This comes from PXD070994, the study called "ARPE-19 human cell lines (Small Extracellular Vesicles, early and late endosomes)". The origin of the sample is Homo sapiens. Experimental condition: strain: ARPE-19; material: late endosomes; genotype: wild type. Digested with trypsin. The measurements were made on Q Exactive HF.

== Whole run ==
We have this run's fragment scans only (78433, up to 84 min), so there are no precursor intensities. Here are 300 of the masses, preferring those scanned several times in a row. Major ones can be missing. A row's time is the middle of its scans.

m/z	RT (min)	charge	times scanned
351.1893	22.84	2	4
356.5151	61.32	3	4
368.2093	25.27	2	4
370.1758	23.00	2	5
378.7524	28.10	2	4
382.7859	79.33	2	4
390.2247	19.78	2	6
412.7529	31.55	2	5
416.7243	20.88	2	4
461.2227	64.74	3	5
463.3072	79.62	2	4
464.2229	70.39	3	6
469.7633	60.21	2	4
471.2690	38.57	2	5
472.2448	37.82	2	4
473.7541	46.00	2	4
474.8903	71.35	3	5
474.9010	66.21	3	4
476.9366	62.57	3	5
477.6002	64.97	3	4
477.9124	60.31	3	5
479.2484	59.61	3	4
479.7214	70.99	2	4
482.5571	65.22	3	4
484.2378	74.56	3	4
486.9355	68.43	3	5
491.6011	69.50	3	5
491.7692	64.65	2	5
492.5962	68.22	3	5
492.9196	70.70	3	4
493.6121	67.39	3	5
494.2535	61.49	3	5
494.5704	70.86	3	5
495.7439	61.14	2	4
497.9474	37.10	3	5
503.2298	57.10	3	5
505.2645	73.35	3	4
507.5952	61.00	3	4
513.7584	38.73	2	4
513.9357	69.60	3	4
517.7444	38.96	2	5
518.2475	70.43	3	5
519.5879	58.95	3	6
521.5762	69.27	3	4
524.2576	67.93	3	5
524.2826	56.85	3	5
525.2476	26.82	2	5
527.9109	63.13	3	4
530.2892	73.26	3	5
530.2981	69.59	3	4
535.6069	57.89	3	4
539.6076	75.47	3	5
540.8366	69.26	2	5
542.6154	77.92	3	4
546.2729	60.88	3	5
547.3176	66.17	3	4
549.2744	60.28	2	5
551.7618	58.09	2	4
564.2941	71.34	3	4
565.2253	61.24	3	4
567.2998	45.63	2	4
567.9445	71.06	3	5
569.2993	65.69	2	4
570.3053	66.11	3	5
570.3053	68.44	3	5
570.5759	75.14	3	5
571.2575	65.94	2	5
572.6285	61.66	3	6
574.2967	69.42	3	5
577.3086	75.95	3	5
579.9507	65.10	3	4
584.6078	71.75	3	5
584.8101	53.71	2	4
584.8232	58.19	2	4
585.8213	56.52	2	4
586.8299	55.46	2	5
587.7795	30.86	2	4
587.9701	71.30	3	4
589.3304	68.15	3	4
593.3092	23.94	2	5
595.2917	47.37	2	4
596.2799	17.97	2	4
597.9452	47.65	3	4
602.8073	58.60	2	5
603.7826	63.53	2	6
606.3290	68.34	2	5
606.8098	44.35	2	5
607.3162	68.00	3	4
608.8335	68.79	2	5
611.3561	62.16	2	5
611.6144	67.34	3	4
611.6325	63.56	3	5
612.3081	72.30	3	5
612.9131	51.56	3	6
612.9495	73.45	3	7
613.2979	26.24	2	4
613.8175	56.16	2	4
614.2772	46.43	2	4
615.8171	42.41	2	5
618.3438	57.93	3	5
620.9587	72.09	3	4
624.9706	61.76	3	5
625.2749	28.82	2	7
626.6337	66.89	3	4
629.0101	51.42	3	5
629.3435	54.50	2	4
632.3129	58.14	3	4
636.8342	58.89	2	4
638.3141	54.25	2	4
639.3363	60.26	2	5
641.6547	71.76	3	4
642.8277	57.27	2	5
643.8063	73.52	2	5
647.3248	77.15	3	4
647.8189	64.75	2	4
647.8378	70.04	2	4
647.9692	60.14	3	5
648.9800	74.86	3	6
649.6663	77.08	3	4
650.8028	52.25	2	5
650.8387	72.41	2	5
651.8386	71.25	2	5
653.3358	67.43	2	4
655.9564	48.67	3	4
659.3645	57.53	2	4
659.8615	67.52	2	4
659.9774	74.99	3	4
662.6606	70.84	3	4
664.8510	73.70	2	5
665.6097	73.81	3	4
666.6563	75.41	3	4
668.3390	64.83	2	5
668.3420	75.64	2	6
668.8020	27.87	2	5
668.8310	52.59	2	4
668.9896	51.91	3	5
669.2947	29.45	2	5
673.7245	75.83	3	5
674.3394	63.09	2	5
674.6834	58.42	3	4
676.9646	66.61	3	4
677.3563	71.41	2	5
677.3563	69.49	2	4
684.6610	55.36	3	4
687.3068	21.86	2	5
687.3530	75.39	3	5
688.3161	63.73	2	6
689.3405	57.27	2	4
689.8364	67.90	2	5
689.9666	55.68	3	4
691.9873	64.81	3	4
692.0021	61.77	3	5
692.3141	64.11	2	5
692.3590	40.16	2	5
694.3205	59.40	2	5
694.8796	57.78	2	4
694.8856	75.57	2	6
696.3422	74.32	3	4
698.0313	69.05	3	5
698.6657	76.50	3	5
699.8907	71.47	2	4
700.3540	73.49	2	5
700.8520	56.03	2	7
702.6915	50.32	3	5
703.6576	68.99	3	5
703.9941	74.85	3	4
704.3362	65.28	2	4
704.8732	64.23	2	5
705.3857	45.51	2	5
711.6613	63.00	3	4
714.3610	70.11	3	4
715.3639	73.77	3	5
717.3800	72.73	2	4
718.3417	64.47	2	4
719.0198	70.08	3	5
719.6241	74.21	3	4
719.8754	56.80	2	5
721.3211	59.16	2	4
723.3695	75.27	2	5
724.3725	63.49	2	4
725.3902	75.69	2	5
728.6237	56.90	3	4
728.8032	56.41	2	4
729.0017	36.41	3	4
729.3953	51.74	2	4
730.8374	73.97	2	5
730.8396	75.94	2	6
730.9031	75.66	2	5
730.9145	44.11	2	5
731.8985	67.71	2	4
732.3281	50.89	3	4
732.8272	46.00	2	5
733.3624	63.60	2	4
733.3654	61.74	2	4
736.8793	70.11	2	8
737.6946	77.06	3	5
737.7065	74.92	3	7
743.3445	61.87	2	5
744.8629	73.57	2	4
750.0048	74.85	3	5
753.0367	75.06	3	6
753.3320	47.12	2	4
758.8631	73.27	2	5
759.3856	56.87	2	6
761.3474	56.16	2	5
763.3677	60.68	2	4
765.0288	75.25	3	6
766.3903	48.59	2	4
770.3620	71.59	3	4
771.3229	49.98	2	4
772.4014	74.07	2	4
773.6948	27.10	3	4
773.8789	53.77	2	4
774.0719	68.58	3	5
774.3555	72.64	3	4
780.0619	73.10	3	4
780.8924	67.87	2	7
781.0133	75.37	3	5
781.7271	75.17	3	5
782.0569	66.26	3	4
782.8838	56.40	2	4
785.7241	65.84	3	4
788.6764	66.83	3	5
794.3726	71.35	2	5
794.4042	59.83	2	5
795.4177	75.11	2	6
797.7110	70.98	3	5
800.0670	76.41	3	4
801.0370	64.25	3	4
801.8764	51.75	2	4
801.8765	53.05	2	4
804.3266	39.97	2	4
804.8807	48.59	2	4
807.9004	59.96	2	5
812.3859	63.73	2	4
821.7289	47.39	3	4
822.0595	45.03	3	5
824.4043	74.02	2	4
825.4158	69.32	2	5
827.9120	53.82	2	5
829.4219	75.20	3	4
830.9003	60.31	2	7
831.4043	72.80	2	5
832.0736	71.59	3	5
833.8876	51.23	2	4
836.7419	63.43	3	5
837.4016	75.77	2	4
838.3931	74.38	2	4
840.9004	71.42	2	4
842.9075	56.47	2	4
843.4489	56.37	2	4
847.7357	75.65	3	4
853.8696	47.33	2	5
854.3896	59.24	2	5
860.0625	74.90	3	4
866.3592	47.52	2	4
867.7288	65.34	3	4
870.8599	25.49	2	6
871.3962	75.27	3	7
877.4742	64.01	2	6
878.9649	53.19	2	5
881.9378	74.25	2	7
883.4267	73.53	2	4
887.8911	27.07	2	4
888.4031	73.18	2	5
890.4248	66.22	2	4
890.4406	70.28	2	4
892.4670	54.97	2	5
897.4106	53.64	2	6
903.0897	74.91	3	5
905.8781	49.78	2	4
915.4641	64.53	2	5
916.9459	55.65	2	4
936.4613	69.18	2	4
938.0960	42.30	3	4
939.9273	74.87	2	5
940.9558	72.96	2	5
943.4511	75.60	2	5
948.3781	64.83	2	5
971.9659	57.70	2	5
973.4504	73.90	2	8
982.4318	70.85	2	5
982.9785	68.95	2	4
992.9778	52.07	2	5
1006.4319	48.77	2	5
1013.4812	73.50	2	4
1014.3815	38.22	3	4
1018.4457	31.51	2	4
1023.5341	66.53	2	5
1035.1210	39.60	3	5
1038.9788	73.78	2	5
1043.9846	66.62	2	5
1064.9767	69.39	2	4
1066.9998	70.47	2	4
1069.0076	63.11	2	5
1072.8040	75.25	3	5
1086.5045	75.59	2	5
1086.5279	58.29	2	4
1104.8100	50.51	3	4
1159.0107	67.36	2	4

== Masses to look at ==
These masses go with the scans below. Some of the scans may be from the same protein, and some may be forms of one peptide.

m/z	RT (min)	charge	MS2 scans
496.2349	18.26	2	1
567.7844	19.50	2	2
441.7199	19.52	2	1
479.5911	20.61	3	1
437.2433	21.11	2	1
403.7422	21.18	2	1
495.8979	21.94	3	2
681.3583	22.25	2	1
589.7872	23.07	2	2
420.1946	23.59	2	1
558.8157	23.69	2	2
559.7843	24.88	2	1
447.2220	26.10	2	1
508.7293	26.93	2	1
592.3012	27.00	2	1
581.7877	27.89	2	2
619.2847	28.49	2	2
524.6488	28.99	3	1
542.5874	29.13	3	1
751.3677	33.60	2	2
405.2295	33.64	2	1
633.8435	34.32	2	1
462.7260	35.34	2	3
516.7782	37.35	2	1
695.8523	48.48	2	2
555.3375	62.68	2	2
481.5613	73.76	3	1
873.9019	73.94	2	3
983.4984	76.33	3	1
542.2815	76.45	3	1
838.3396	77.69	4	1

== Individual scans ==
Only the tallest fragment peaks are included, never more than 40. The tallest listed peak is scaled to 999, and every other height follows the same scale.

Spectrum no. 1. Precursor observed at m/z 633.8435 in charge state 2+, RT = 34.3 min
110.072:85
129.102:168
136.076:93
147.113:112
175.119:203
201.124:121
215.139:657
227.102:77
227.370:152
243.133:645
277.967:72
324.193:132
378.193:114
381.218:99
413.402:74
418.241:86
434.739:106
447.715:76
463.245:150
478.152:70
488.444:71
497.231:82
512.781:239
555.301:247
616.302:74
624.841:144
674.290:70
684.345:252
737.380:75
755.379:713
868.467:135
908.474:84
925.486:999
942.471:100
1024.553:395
Fragment assignments:
H immonium: 110.072
y1: 175.119
a2: 215.139
b2: 243.133
b3-H2O: 324.193
y7^2: 378.193
y4: 418.241
y8^2: 434.739
y9^2: 463.245
y10^2: 512.781
y5: 555.301
precursor-H2O^2: 624.841
y6: 684.345
y7: 755.379
y8: 868.467
y9: 925.486
y10: 1024.553
ID: ELVGLAEHAATR
Posterior probability: 99%
Next best: none

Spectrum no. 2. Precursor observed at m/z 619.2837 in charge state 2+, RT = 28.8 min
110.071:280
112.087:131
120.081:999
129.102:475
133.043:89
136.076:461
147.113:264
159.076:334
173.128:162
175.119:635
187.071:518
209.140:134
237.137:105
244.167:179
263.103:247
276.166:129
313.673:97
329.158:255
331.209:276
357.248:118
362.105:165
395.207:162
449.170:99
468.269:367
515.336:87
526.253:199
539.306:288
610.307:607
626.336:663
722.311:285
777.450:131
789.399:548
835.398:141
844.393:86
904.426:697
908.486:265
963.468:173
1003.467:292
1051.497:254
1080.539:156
Fragment assignments:
H immonium: 110.071
R-NH3 immonium: 112.087
F immonium: 120.081
Y immonium: 136.076
a2: 159.076
y1: 175.119
b2: 187.071
FD internal: 263.103
y6^2: 313.673
y3: 331.209
y7^2: 395.207
b4: 449.170
y4: 468.269
y9^2: 526.253
y5: 539.306
y6: 626.336
y7: 789.399
y8: 904.426
y9: 1051.497
ID: GEFDYSAHGVR
Posterior probability: 99%
Next best: none
Further peaks fit a co-eluting peptide: RGDTYELQVR, 2+, precursor 618.82. Ions: b3 329.158, b6 722.311, b7 835.398, y7 908.486, y9 1080.539

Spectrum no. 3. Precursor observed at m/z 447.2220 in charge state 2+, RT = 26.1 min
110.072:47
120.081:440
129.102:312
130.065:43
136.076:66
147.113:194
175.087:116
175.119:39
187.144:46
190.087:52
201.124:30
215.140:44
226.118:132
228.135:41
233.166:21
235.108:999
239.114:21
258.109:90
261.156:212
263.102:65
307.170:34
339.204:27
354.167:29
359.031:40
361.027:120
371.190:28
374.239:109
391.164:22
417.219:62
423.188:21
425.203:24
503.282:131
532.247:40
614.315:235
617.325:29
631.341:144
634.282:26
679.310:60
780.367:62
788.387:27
Fragment assignments:
F immonium: 120.081
y1-H2O: 129.102
y1: 147.113
LN internal: 228.135
a2: 235.108
QE internal: 258.109
y2: 261.156
b2: 263.102
y5-H2O^2: 307.170
QEL internal: 371.190
y3: 374.239
b3: 391.164
y4: 503.282
y5-NH3: 614.315
y5: 631.341
ID: DFQELNK
Posterior probability: 98%
Next best: none

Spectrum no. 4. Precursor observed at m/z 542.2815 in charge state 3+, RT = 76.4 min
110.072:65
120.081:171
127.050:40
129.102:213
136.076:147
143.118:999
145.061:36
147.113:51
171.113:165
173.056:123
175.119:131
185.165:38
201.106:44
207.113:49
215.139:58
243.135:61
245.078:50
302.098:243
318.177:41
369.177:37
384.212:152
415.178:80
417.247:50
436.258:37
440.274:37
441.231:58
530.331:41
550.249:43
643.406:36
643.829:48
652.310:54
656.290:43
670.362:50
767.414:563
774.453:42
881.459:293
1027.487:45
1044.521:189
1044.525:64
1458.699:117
Fragment assignments: no ion series assigned
ID: no peptide assigned

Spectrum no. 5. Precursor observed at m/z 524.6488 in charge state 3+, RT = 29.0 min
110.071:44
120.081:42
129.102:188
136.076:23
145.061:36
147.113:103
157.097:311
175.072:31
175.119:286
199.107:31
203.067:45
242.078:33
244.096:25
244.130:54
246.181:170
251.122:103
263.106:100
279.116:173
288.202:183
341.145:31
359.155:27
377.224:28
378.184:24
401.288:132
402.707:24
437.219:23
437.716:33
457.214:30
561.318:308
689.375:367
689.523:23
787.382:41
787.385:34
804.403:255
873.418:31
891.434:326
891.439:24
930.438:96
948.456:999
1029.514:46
Fragment assignments: no ion series assigned
ID: not identified

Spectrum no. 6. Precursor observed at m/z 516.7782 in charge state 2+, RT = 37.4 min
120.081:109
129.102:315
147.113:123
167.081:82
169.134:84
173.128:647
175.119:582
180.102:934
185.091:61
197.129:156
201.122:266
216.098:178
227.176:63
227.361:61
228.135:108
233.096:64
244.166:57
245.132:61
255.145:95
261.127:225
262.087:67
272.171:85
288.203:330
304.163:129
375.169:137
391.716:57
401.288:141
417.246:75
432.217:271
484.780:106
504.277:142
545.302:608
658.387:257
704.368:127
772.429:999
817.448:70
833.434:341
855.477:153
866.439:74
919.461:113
Fragment assignments:
y1: 175.119
b2-CH4SO: 197.129
b2: 261.127
y2: 304.163
b3: 375.169
y3: 432.217
precursor-CH4SO^2: 484.780
y4: 545.302
y5: 658.387
y6: 772.429
y7: 919.461
ID: LM[Oxidation]NLLQER
Posterior probability: 99%
Next best: none

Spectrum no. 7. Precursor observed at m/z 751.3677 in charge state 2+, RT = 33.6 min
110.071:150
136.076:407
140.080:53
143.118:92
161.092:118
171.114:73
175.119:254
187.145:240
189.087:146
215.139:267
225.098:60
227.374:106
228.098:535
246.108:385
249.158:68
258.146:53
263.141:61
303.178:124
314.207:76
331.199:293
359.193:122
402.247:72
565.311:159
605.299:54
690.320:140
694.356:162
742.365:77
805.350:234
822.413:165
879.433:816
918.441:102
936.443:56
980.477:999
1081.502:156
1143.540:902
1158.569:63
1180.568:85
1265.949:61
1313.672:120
Fragment assignments:
Y immonium: 136.076
GL-CO internal: 143.118
a2: 161.092
GL internal: 171.114
y1: 175.119
b2: 189.087
b3-H2O: 228.098
b3: 246.108
SGL internal: 258.146
YV internal: 263.141
y2: 303.178
a4: 331.199
b4: 359.193
y3: 402.247
y4: 565.311
b6-H2O: 605.299
y5: 694.356
precursor-H2O^2: 742.365
y6: 822.413
y7: 879.433
y8: 980.477
y9: 1143.540
ID: TSGLYTGQEYVQR
Posterior probability: 99%
Next best: none

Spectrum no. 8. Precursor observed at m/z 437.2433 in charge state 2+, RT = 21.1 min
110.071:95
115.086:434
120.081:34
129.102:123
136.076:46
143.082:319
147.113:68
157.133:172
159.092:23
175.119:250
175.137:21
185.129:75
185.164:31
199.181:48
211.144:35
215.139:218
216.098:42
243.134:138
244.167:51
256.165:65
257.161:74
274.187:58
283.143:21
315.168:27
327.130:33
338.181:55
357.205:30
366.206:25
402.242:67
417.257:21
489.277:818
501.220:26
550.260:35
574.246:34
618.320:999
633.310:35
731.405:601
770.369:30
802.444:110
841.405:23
Fragment assignments:
a2: 115.086
b2: 143.082
AL-CO internal: 157.133
y1: 175.119
AL internal: 185.129
LE-CO internal: 215.139
SQ internal: 216.098
LE internal: 243.134
b3: 256.165
y2-NH3: 257.161
y2: 274.187
SQV internal: 315.168
y6^2: 366.206
y3: 402.242
y4: 489.277
y5: 618.320
y6: 731.405
y7: 802.444
ID: AALESQVR
Posterior probability: 99%
Next best: none

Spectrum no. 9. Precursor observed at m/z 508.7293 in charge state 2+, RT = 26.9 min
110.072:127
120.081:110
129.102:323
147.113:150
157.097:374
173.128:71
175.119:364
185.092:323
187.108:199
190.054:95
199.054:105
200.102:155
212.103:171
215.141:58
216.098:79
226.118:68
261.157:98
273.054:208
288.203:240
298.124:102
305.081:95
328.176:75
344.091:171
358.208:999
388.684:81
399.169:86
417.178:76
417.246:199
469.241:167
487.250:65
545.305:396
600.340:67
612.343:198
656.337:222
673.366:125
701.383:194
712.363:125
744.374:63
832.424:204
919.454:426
Fragment assignments:
y1: 175.119
b2: 273.054
y2: 288.203
y5-H2O^2: 328.176
b3: 344.091
y3: 417.246
y4: 545.305
y5-NH3: 656.337
y5: 673.366
ID: C[Pyro-carbamidomethyl]EAQQELR
Posterior probability: 40%
Next best: none

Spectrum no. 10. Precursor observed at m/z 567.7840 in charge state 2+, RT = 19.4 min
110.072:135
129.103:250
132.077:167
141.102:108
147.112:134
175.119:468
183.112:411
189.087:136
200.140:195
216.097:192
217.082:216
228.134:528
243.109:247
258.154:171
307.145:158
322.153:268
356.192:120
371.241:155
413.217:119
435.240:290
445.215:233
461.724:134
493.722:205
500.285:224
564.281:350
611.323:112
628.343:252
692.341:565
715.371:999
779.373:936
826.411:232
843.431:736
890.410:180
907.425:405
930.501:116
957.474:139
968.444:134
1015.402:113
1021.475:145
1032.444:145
Fragment assignments:
y1: 175.119
a2: 200.140
QS internal: 216.097
b2: 228.134
NQ internal: 243.109
y2-CH4SO: 258.154
y2: 322.153
b3: 356.192
y3-CH4SO: 371.241
y3: 435.240
y7-H2O^2: 445.215
y4-CH4SO: 500.285
y4: 564.281
y5-CH4SO: 628.343
y5: 692.341
y6-CH4SO: 715.371
y6: 779.373
y7-CH4SO: 843.431
y7-NH3: 890.410
y7: 907.425
y8-CH4SO: 957.474
y8: 1021.475
ID: LNQSQEIM[Oxidation]R
Posterior probability: 99%
Next best: none

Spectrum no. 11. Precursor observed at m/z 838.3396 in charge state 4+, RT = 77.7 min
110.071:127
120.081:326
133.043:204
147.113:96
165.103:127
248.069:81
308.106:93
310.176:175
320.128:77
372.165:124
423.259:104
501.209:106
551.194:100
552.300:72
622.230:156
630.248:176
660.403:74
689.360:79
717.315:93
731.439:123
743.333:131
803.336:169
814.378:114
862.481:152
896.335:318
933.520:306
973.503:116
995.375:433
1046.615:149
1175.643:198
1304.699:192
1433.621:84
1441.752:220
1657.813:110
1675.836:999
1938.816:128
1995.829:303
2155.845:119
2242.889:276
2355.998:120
Fragment assignments:
H immonium: 110.071
F immonium: 120.081
C(cam) immonium: 133.043
y1: 147.113
SC[Carbamidomethyl] internal: 248.069
b2: 308.106
y2: 310.176
y3: 423.259
b4: 551.194
y4: 552.300
b5: 622.230
y5: 689.360
y11^2: 717.315
y13^2: 803.336
y7: 973.503
b8: 995.375
y11: 1433.621
y16: 1938.816
y17: 1995.829
y18: 2155.845
y19: 2242.889
y20: 2355.998
ID: FC[Carbamidomethyl]DQAC[Carbamidomethyl]NVLSC[Carbamidomethyl]GFDAGDC[Carbamidomethyl]GQDHFHELYK
Posterior probability: 99%
Next best: none

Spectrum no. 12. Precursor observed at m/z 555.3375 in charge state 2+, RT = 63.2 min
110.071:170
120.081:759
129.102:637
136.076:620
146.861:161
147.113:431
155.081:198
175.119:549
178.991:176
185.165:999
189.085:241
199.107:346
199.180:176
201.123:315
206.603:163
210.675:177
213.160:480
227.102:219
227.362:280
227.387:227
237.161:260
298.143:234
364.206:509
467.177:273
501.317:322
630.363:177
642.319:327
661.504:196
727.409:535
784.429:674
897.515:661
Fragment assignments:
GP internal: 155.081
y1: 175.119
a2: 185.165
PE-CO internal: 199.107
b2: 213.160
PE internal: 227.102
y7^2: 364.206
y5: 501.317
y6: 630.363
y7: 727.409
y8: 784.429
y9: 897.515
ID: LVLGPEAALAR
Posterior probability: 99%
Next best: none

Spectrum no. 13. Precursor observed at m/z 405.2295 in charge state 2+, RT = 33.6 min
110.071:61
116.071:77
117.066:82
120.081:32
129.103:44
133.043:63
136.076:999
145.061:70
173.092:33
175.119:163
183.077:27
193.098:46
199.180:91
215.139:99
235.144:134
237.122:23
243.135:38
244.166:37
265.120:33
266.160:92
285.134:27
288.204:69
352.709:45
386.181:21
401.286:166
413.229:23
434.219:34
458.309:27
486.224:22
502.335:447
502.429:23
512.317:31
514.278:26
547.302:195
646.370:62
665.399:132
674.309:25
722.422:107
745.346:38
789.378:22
Fragment assignments:
a2: 117.066
Y immonium: 136.076
b2: 145.061
y1: 175.119
TL internal: 215.139
YT-CO internal: 237.122
YT internal: 265.120
y2: 288.204
y6-H2O^2: 352.709
y3: 401.286
y4: 502.335
y5: 665.399
y6: 722.422
ID: SGYTLIR
Posterior probability: 99%
Next best: none

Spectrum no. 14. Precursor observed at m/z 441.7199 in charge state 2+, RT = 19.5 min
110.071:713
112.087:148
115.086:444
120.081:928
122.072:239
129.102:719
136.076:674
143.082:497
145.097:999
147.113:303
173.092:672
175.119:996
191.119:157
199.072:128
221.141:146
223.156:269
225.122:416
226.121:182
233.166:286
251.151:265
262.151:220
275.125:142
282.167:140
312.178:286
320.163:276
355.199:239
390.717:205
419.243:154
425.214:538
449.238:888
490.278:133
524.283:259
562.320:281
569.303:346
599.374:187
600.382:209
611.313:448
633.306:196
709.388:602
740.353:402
Fragment assignments:
R-NH3 immonium: 112.087
a2: 115.086
Y immonium: 136.076
b2: 143.082
y1: 175.119
y2: 262.151
y3: 425.214
y4: 524.283
y5: 611.313
y6: 740.353
ID: AAESVYSR
Posterior probability: 99%
Next best: none

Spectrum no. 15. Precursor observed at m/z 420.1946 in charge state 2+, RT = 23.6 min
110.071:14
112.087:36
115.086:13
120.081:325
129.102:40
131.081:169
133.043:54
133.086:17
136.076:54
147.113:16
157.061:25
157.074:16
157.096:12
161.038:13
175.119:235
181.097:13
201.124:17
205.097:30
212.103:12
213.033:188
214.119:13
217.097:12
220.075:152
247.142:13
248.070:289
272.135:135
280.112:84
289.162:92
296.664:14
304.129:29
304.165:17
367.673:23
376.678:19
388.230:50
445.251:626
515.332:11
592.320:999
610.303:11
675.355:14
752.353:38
Fragment assignments:
R-NH3 immonium: 112.087
F immonium: 120.081
GV-CO internal: 129.102
C(cam) immonium: 133.043
GV internal: 157.096
y1: 175.119
FG internal: 205.097
VN internal: 214.119
a2: 220.075
b2: 248.070
y2-NH3: 272.135
y2: 289.162
y5^2: 296.664
FGV internal: 304.165
y6^2: 376.678
y3: 388.230
y4: 445.251
y5: 592.320
y6: 752.353
ID: SC[Carbamidomethyl]FGVNR
Posterior probability: 99%
Next best: none

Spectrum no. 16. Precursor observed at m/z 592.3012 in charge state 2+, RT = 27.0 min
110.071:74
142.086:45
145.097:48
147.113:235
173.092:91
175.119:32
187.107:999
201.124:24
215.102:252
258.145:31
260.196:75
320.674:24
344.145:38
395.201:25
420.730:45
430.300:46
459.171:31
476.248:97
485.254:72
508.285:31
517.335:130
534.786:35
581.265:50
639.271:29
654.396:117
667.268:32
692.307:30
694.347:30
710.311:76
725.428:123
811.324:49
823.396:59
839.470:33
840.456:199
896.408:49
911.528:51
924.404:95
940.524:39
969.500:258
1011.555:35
Fragment assignments:
H immonium: 110.071
y1: 147.113
a2: 187.107
b2: 215.102
SGL internal: 258.145
y2: 260.196
b3: 344.145
HSGL internal: 395.201
y8^2: 420.730
y4: 430.300
b4: 459.171
y9-H2O^2: 476.248
y9^2: 485.254
y5: 517.335
y10^2: 534.786
a6: 639.271
y6: 654.396
b6: 667.268
y7: 725.428
b8: 811.324
y8: 840.456
a9: 896.408
b9: 924.404
y9: 969.500
ID: DVEDAHSGLLK
Posterior probability: 99%
Next best: none

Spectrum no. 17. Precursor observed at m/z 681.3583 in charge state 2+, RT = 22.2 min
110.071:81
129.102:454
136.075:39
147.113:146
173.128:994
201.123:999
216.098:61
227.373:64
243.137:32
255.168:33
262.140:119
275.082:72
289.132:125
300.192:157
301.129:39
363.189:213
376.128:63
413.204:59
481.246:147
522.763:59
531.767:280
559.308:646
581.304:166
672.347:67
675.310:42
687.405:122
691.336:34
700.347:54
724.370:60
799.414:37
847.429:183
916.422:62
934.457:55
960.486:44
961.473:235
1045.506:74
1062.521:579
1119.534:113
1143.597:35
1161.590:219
Fragment assignments:
y1-H2O: 129.102
y1: 147.113
a2: 173.128
b2: 201.123
TN internal: 216.098
y2: 262.140
NC[Carbamidomethyl] internal: 275.082
C[Carbamidomethyl]K internal: 289.132
b3: 300.192
y3: 363.189
TNC[Carbamidomethyl] internal: 376.128
PVTD internal: 413.204
y8^2: 481.246
y9-H2O^2: 522.763
y9^2: 531.767
y5: 559.308
y10^2: 581.304
precursor-H2O^2: 672.347
b6: 675.310
y6: 687.405
y7: 847.429
y8: 961.473
y9-NH3: 1045.506
y9: 1062.521
y10-H2O: 1143.597
y10: 1161.590
ID: SLVTNC[Carbamidomethyl]KPVTDK
Posterior probability: 99%
Next best: none

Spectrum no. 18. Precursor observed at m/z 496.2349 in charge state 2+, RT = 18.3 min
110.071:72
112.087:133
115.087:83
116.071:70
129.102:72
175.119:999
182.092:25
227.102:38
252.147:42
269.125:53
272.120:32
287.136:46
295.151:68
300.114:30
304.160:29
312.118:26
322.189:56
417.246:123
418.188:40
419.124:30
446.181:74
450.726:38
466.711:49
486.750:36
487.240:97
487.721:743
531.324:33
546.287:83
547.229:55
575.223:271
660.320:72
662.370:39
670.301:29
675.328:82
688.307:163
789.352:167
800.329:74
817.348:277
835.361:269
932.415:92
Fragment assignments:
R-NH3 immonium: 112.087
y1: 175.119
y2-NH3: 287.136
b2-NH3: 300.114
y2: 304.160
y3: 417.246
y6^2: 418.188
C[Carbamidomethyl]EE internal: 419.124
b3: 446.181
precursor-NH3^2: 487.721
y4: 546.287
a4: 547.229
b4: 575.223
b5-H2O: 670.301
y5: 675.328
b5: 688.307
a6: 789.352
b6-NH3: 800.329
b6: 817.348
y6: 835.361
ID: RC[Carbamidomethyl]EELER
Posterior probability: 99%
Next best: none

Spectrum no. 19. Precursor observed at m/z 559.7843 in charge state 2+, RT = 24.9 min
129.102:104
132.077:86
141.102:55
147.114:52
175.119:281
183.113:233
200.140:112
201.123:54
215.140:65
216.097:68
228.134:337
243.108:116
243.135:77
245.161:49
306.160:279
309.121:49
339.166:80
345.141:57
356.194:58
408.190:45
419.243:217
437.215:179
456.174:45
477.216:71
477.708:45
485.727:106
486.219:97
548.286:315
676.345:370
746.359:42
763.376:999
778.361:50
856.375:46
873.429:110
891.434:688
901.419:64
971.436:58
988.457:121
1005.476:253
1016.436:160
Against scan 10, this peptide measures about 16.00 Da lighter. Shared peaks include scan 10's b2, b3 and y1. Moved by the same mass: that scan's y2 to 306.160, y3 to 419.243, y4 to 548.286, y5 to 676.345, y6 to 763.376.
Fragment assignments:
y1: 175.119
a2: 200.140
EI-CO internal: 215.140
QS internal: 216.097
b2: 228.134
NQ internal: 243.108
EI internal: 243.135
y2: 306.160
b3-NH3: 339.166
SQE internal: 345.141
b3: 356.194
y3: 419.243
y7-H2O^2: 437.215
y4: 548.286
y5: 676.345
y6: 763.376
y7-H2O: 873.429
y7: 891.434
y8-NH3: 988.457
y8: 1005.476
ID: LNQSQEIMR
Posterior probability: 99%
Next best: none

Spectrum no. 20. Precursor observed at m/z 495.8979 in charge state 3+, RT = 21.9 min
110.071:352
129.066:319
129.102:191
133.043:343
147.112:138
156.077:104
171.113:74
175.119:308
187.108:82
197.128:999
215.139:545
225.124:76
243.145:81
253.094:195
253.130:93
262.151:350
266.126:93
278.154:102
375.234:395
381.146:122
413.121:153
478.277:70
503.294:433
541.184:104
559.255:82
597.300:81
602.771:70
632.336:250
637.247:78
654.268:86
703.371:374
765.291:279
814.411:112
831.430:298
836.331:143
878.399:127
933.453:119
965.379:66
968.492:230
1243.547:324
Fragment assignments:
H immonium: 110.071
C(cam) immonium: 133.043
y1: 175.119
a2: 215.139
b2-H2O: 225.124
y4-H2O^2: 243.145
DH internal: 253.094
y2: 262.151
HQ internal: 266.126
y3: 375.234
C[Carbamidomethyl]DH internal: 413.121
y4: 503.294
C[Carbamidomethyl]DHQ internal: 541.184
y5: 632.336
y6: 703.371
b6-H2O: 765.291
y7-NH3: 814.411
y7: 831.430
b7-H2O: 836.331
b8-H2O: 965.379
y8: 968.492
y10: 1243.547
ID: EIC[Carbamidomethyl]DHQAEQLSR
Posterior probability: 99%
Next best: none

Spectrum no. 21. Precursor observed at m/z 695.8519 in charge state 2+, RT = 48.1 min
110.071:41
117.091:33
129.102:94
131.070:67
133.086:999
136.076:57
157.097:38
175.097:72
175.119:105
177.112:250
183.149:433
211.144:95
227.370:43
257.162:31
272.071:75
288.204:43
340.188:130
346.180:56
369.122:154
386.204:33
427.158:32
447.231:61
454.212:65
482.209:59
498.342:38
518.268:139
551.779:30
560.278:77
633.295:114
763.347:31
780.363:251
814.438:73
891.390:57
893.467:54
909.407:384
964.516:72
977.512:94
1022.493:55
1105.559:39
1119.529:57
Fragment assignments:
a2: 129.102
Y immonium: 136.076
b2: 157.097
y1: 175.119
y2: 288.204
y4: 498.342
y7: 814.438
y8: 977.512
y10: 1105.559
ID: GVEGAYSDNPIIR
Posterior probability: 90%
Next best: none

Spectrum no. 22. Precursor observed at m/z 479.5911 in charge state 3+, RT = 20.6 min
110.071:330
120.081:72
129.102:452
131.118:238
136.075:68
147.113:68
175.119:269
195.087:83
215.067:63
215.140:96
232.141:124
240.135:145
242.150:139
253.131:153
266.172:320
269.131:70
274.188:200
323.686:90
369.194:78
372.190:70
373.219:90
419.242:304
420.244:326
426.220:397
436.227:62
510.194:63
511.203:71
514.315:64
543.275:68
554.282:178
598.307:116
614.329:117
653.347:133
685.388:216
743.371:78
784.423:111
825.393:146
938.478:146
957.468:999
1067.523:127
Fragment assignments:
H immonium: 110.071
y1: 175.119
y2: 232.141
b2: 242.150
y5-NH3^2: 269.131
y3: 369.194
y4: 426.220
y5: 554.282
y11^2: 598.307
y6: 653.347
b7: 784.423
y8: 825.393
y9: 938.478
y10: 1067.523
ID: LQKELGDVQGHGR
Posterior probability: 99%
Next best: none

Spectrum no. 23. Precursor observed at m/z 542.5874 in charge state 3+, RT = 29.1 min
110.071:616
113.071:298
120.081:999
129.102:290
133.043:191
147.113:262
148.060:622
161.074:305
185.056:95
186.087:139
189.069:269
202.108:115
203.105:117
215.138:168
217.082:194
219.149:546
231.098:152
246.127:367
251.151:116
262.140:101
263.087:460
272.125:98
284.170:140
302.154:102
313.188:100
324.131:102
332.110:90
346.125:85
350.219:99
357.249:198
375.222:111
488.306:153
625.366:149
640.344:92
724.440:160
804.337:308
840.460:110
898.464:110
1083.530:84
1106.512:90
Fragment assignments:
H immonium: 110.071
F immonium: 120.081
y1-H2O: 129.102
C(cam) immonium: 133.043
y1: 147.113
a2: 219.149
y2: 284.170
y9: 1106.512
ID: FVC[Carbamidomethyl]LNDNIDHNHK
Posterior probability: 90%
Next best: none
Further peaks fit a co-eluting peptide: ADHHATNGVVHLIDK, 3+, precursor 542.95. Ions: y2 262.140, b3 324.131, y3 375.222, y4 488.306, y5 625.366, y6 724.440, b8 804.337

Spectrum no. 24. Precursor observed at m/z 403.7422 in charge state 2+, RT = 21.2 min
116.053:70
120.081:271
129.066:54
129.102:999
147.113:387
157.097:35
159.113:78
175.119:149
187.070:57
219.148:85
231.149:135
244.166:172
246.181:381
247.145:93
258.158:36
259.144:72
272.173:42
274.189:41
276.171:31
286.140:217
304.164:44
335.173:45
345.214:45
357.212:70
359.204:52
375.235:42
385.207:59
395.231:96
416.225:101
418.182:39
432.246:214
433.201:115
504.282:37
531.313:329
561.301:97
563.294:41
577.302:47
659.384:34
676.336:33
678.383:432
Fragment assignments:
F immonium: 120.081
y1-H2O: 129.102
y1: 147.113
VG internal: 157.097
GE internal: 187.070
FV-CO internal: 219.148
y2: 246.181
FV internal: 247.145
b2-H2O: 258.158
b2-NH3: 259.144
b2: 276.171
VGE internal: 286.140
FVG internal: 304.164
y3-H2O: 357.212
b3: 375.235
VGEV internal: 385.207
precursor-NH3^2: 395.231
y4: 432.246
y5: 531.313
b5: 561.301
y6: 678.383
ID: KFVGEVK
Posterior probability: 99%
Next best: none

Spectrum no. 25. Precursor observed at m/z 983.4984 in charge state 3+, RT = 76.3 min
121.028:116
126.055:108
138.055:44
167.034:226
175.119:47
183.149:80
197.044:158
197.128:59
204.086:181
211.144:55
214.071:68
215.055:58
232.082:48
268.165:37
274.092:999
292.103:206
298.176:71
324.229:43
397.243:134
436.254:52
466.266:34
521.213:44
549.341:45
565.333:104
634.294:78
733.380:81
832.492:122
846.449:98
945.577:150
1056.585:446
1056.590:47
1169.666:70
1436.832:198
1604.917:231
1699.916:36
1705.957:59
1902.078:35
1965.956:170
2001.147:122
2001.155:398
Fragment assignments:
ox HexNAc fragment: 138.055
y1: 175.119
IP-CO internal: 183.149
b2: 197.128
ox HexNAc: 204.086
IP internal: 211.144
PAV internal: 268.165
ox NeuAc-H2O: 274.092
ox NeuAc: 292.103
PVT internal: 298.176
IPI internal: 324.229
b4: 397.243
PAPAV internal: 436.254
PVTPA internal: 466.266
y4: 521.213
PAPAVI internal: 549.341
b6: 565.333
y5: 634.294
b9: 832.492
y7: 846.449
b10: 945.577
y9: 1056.585
y10: 1169.666
y13: 1436.832
y15: 1604.917
y16: 1705.957
y18: 1902.078
Y0: 2001.155
ID: VPVT[Glycan:O-HexNAc1Hex1NeuAc2]PAPAVIPILVIAC[Carbamidomethyl]DR
Posterior probability: 90%
Next best: none

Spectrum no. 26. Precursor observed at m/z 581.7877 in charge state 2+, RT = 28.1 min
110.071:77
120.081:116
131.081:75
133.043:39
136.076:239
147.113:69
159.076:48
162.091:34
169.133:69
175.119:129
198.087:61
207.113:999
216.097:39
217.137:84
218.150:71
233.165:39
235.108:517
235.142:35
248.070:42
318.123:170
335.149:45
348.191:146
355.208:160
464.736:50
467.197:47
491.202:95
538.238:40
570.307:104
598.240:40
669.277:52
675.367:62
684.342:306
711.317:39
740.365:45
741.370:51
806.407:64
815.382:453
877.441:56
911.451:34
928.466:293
Fragment assignments:
H immonium: 110.071
F immonium: 120.081
y1: 147.113
SQ-H2O internal: 198.087
a2: 207.113
SQ internal: 216.097
y2: 218.150
b2: 235.108
b3: 348.191
y3: 355.208
y8^2: 464.736
NSQH internal: 467.197
y6: 684.342
y7: 815.382
y8: 928.466
ID: SFLMNSQHAK
Posterior probability: 99%
Next best: none

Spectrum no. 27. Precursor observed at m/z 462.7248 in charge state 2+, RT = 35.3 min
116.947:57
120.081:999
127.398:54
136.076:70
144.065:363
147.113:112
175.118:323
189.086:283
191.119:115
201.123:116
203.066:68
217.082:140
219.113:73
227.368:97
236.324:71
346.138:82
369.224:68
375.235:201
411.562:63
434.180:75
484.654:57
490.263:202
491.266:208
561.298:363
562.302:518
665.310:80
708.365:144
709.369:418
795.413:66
Fragment assignments:
F immonium: 120.081
y1: 175.118
a2: 189.086
FA-CO internal: 191.119
SL internal: 201.123
DS internal: 203.066
b2: 217.082
FA internal: 219.113
b3-H2O: 346.138
y3: 375.235
y4: 490.263
y5: 561.298
y6: 708.365
ID: DTFADSLR
Posterior probability: 99%
Next best: none

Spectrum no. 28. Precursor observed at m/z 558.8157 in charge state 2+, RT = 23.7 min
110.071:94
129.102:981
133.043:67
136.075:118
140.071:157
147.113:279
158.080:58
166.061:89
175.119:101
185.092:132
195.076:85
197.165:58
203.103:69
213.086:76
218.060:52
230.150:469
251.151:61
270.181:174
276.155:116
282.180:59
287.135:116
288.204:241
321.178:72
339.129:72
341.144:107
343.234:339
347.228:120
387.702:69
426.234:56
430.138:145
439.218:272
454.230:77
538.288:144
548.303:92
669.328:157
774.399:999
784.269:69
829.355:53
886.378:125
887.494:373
Fragment assignments:
y1-H2O: 129.102
y1: 147.113
b2: 230.150
y3: 321.178
PEN internal: 341.144
b3: 343.234
y7^2: 387.702
LPEN internal: 454.230
y5: 548.303
y7: 774.399
ID: TKLPENLSSK
Posterior probability: 99%
Next best: none
Further peaks fit a co-eluting peptide: ETGC[Carbamidomethyl]MVYEK, 2+, precursor 558.74. Ions: y2 276.155, y3 439.218, y4 538.288, y5 669.328, y6 829.355, y7 886.378

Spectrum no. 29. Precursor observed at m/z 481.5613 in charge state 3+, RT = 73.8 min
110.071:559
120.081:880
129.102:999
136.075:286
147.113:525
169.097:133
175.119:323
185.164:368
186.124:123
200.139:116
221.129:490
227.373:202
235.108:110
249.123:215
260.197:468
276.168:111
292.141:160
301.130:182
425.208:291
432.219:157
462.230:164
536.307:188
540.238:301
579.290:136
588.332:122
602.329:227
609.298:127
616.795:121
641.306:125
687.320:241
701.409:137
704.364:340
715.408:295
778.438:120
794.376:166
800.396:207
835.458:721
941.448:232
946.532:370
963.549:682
Fragment assignments:
H immonium: 110.071
F immonium: 120.081
Y immonium: 136.075
y1: 175.119
y3: 425.208
y4: 540.238
y5: 687.320
y6: 800.396
ID: DQYHVLFDSYR
Posterior probability: 99%
Next best: none
Further peaks fit a co-eluting peptide: KGEIFELK, 2+, precursor 482.28. Ions: y1 147.113, b2 186.124, y2 260.197, y4 536.307, b6 704.364, y6 778.438, y7 835.458

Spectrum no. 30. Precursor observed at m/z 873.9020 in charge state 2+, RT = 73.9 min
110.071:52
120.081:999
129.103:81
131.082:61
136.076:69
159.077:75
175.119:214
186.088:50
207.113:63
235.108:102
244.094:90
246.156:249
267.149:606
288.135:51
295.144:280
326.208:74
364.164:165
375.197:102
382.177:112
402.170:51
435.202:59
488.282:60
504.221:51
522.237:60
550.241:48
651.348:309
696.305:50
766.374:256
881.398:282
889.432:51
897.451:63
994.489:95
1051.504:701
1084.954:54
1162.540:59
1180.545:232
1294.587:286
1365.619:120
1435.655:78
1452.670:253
Fragment assignments:
F immonium: 120.081
SA-CO internal: 131.082
Y immonium: 136.076
SA internal: 159.077
y1: 175.119
AN internal: 186.088
FS-CO internal: 207.113
FS internal: 235.108
NE internal: 244.094
y2: 246.156
a2: 267.149
b2: 295.144
b3-H2O: 364.164
y3: 375.197
b3: 382.177
b4-H2O: 435.202
y4: 488.282
y5: 651.348
b6: 696.305
y6: 766.374
y7: 881.398
y8: 994.489
y9: 1051.504
y10-H2O: 1162.540
y10: 1180.545
y11: 1294.587
y12: 1365.619
y13: 1452.670
ID: FFSANEGLDDYLEAR
Posterior probability: 99%
Next best: none

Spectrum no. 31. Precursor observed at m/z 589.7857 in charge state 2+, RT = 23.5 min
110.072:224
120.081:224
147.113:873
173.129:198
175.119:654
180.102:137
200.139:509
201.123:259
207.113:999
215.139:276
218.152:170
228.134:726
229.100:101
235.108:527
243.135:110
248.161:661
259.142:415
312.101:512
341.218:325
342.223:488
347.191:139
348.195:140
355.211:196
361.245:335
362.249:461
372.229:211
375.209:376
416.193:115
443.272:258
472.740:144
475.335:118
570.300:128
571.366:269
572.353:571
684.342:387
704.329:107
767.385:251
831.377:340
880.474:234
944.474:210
Compared with scan 26, the neutral mass is about 16.00 Da heavier. Recurring here: scan 26's b2, b3, y1, y2, y3 and y6. Moved by the same mass, divided by the ion's charge: that scan's y7 to 831.377, y8 to 944.474, y8^2 to 472.740.
Fragment assignments:
H immonium: 110.072
F immonium: 120.081
y1: 147.113
y2-H2O: 200.139
y2-NH3: 201.123
a2: 207.113
y2: 218.152
b2: 235.108
b3: 348.195
y3: 355.211
y7^2: 416.193
y8^2: 472.740
y5: 570.300
y6: 684.342
y7-CH4SO: 767.385
y7: 831.377
y8: 944.474
ID: SFLM[Oxidation]NSQHAK
Posterior probability: 99%
Next best: none

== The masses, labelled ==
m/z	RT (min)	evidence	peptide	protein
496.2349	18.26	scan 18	RC[Carbamidomethyl]EELER	ATP6V0A2 (or a close relative)
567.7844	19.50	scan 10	LNQSQEIM[Oxidation]R	ATP6V0A2
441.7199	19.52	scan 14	AAESVYSR	ATP6V0A2
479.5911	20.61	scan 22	LQKELGDVQGHGR	SPECC1
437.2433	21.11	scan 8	AALESQVR	SPECC1
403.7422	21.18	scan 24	KFVGEVK	ATP6V0A2
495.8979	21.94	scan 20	EIC[Carbamidomethyl]DHQAEQLSR	SPECC1
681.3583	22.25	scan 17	SLVTNC[Carbamidomethyl]KPVTDK	GNPTAB
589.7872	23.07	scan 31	SFLM[Oxidation]NSQHAK	GNPTAB
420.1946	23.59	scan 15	SC[Carbamidomethyl]FGVNR	ATP6V0A2
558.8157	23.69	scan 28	TKLPENLSSK	GNPTAB
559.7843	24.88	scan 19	LNQSQEIMR	ATP6V0A2
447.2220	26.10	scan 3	DFQELNK	GNPTAB
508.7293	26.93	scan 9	C[Pyro-carbamidomethyl]EAQQELR (only a guess)	SPECC1, if the peptide is right
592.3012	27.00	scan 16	DVEDAHSGLLK	GNPTAB
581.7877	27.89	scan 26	SFLMNSQHAK	GNPTAB
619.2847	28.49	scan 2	GEFDYSAHGVR	TMEM151A
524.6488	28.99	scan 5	unlabelled	-
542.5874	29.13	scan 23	FVC[Carbamidomethyl]LNDNIDHNHK	GNPTAB
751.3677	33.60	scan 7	TSGLYTGQEYVQR	ATP6V0A2
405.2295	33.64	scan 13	SGYTLIR	ATP6V0A2
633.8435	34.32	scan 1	ELVGLAEHAATR	TMEM151A
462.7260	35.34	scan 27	DTFADSLR	GNPTAB
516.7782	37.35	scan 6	LM[Oxidation]NLLQER	SPECC1
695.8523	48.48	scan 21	GVEGAYSDNPIIR	GNPTAB
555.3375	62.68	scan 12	LVLGPEAALAR	TMEM151A
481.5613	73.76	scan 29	DQYHVLFDSYR	GNPTAB
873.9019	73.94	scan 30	FFSANEGLDDYLEAR	TMEM151A
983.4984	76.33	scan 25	VPVT[Glycan:O-HexNAc1Hex1NeuAc2]PAPAVIPILVIAC[Carbamidomethyl]DR	MGAT1
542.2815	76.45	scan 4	unlabelled	-
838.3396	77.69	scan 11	FC[Carbamidomethyl]DQAC[Carbamidomethyl]NVLSC[Carbamidomethyl]GFDAGDC[Carbamidomethyl]GQDHFHELYK	GNPTAB

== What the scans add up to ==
- Scans 1, 2, 12 and 30: 4 peptides of Transmembrane protein 151A (TMEM151A, Q8N4L1). These scans cover residues 70-80, 191-201, 206-217 and 242-256 of its 468 residues.
- Scans 3, 11, 16, 17, 21, 23, 26, 27, 28, 29 and 31: 10 peptides of N-acetylglucosamine-1-phosphotransferase subunits alpha/beta (GNPTAB, Q3T906). These scans cover residues 47-57, 190-200, 245-254, 276-282, 518-545, 575-587, 738-747, 929-936, 1089-1100 and 1147-1159 of its 1256 residues.
- Scans 6, 8, 20 and 22: 4 peptides of Cytospin-B (SPECC1, Q5M775). These scans cover residues 164-171, 443-450, 631-642 and 763-775 of its 1068 residues. Scan 9 may belong here too.
- Scans 7, 10, 13, 14, 15, 18, 19 and 24: 7 peptides of V-type proton ATPase 116 kDa subunit a 2 (ATP6V0A2, Q9Y487). These scans cover residues 50-63, 291-298, 437-445, 638-650 and 679-692 of its 856 residues. 1 of the peptides could also come from a close relative.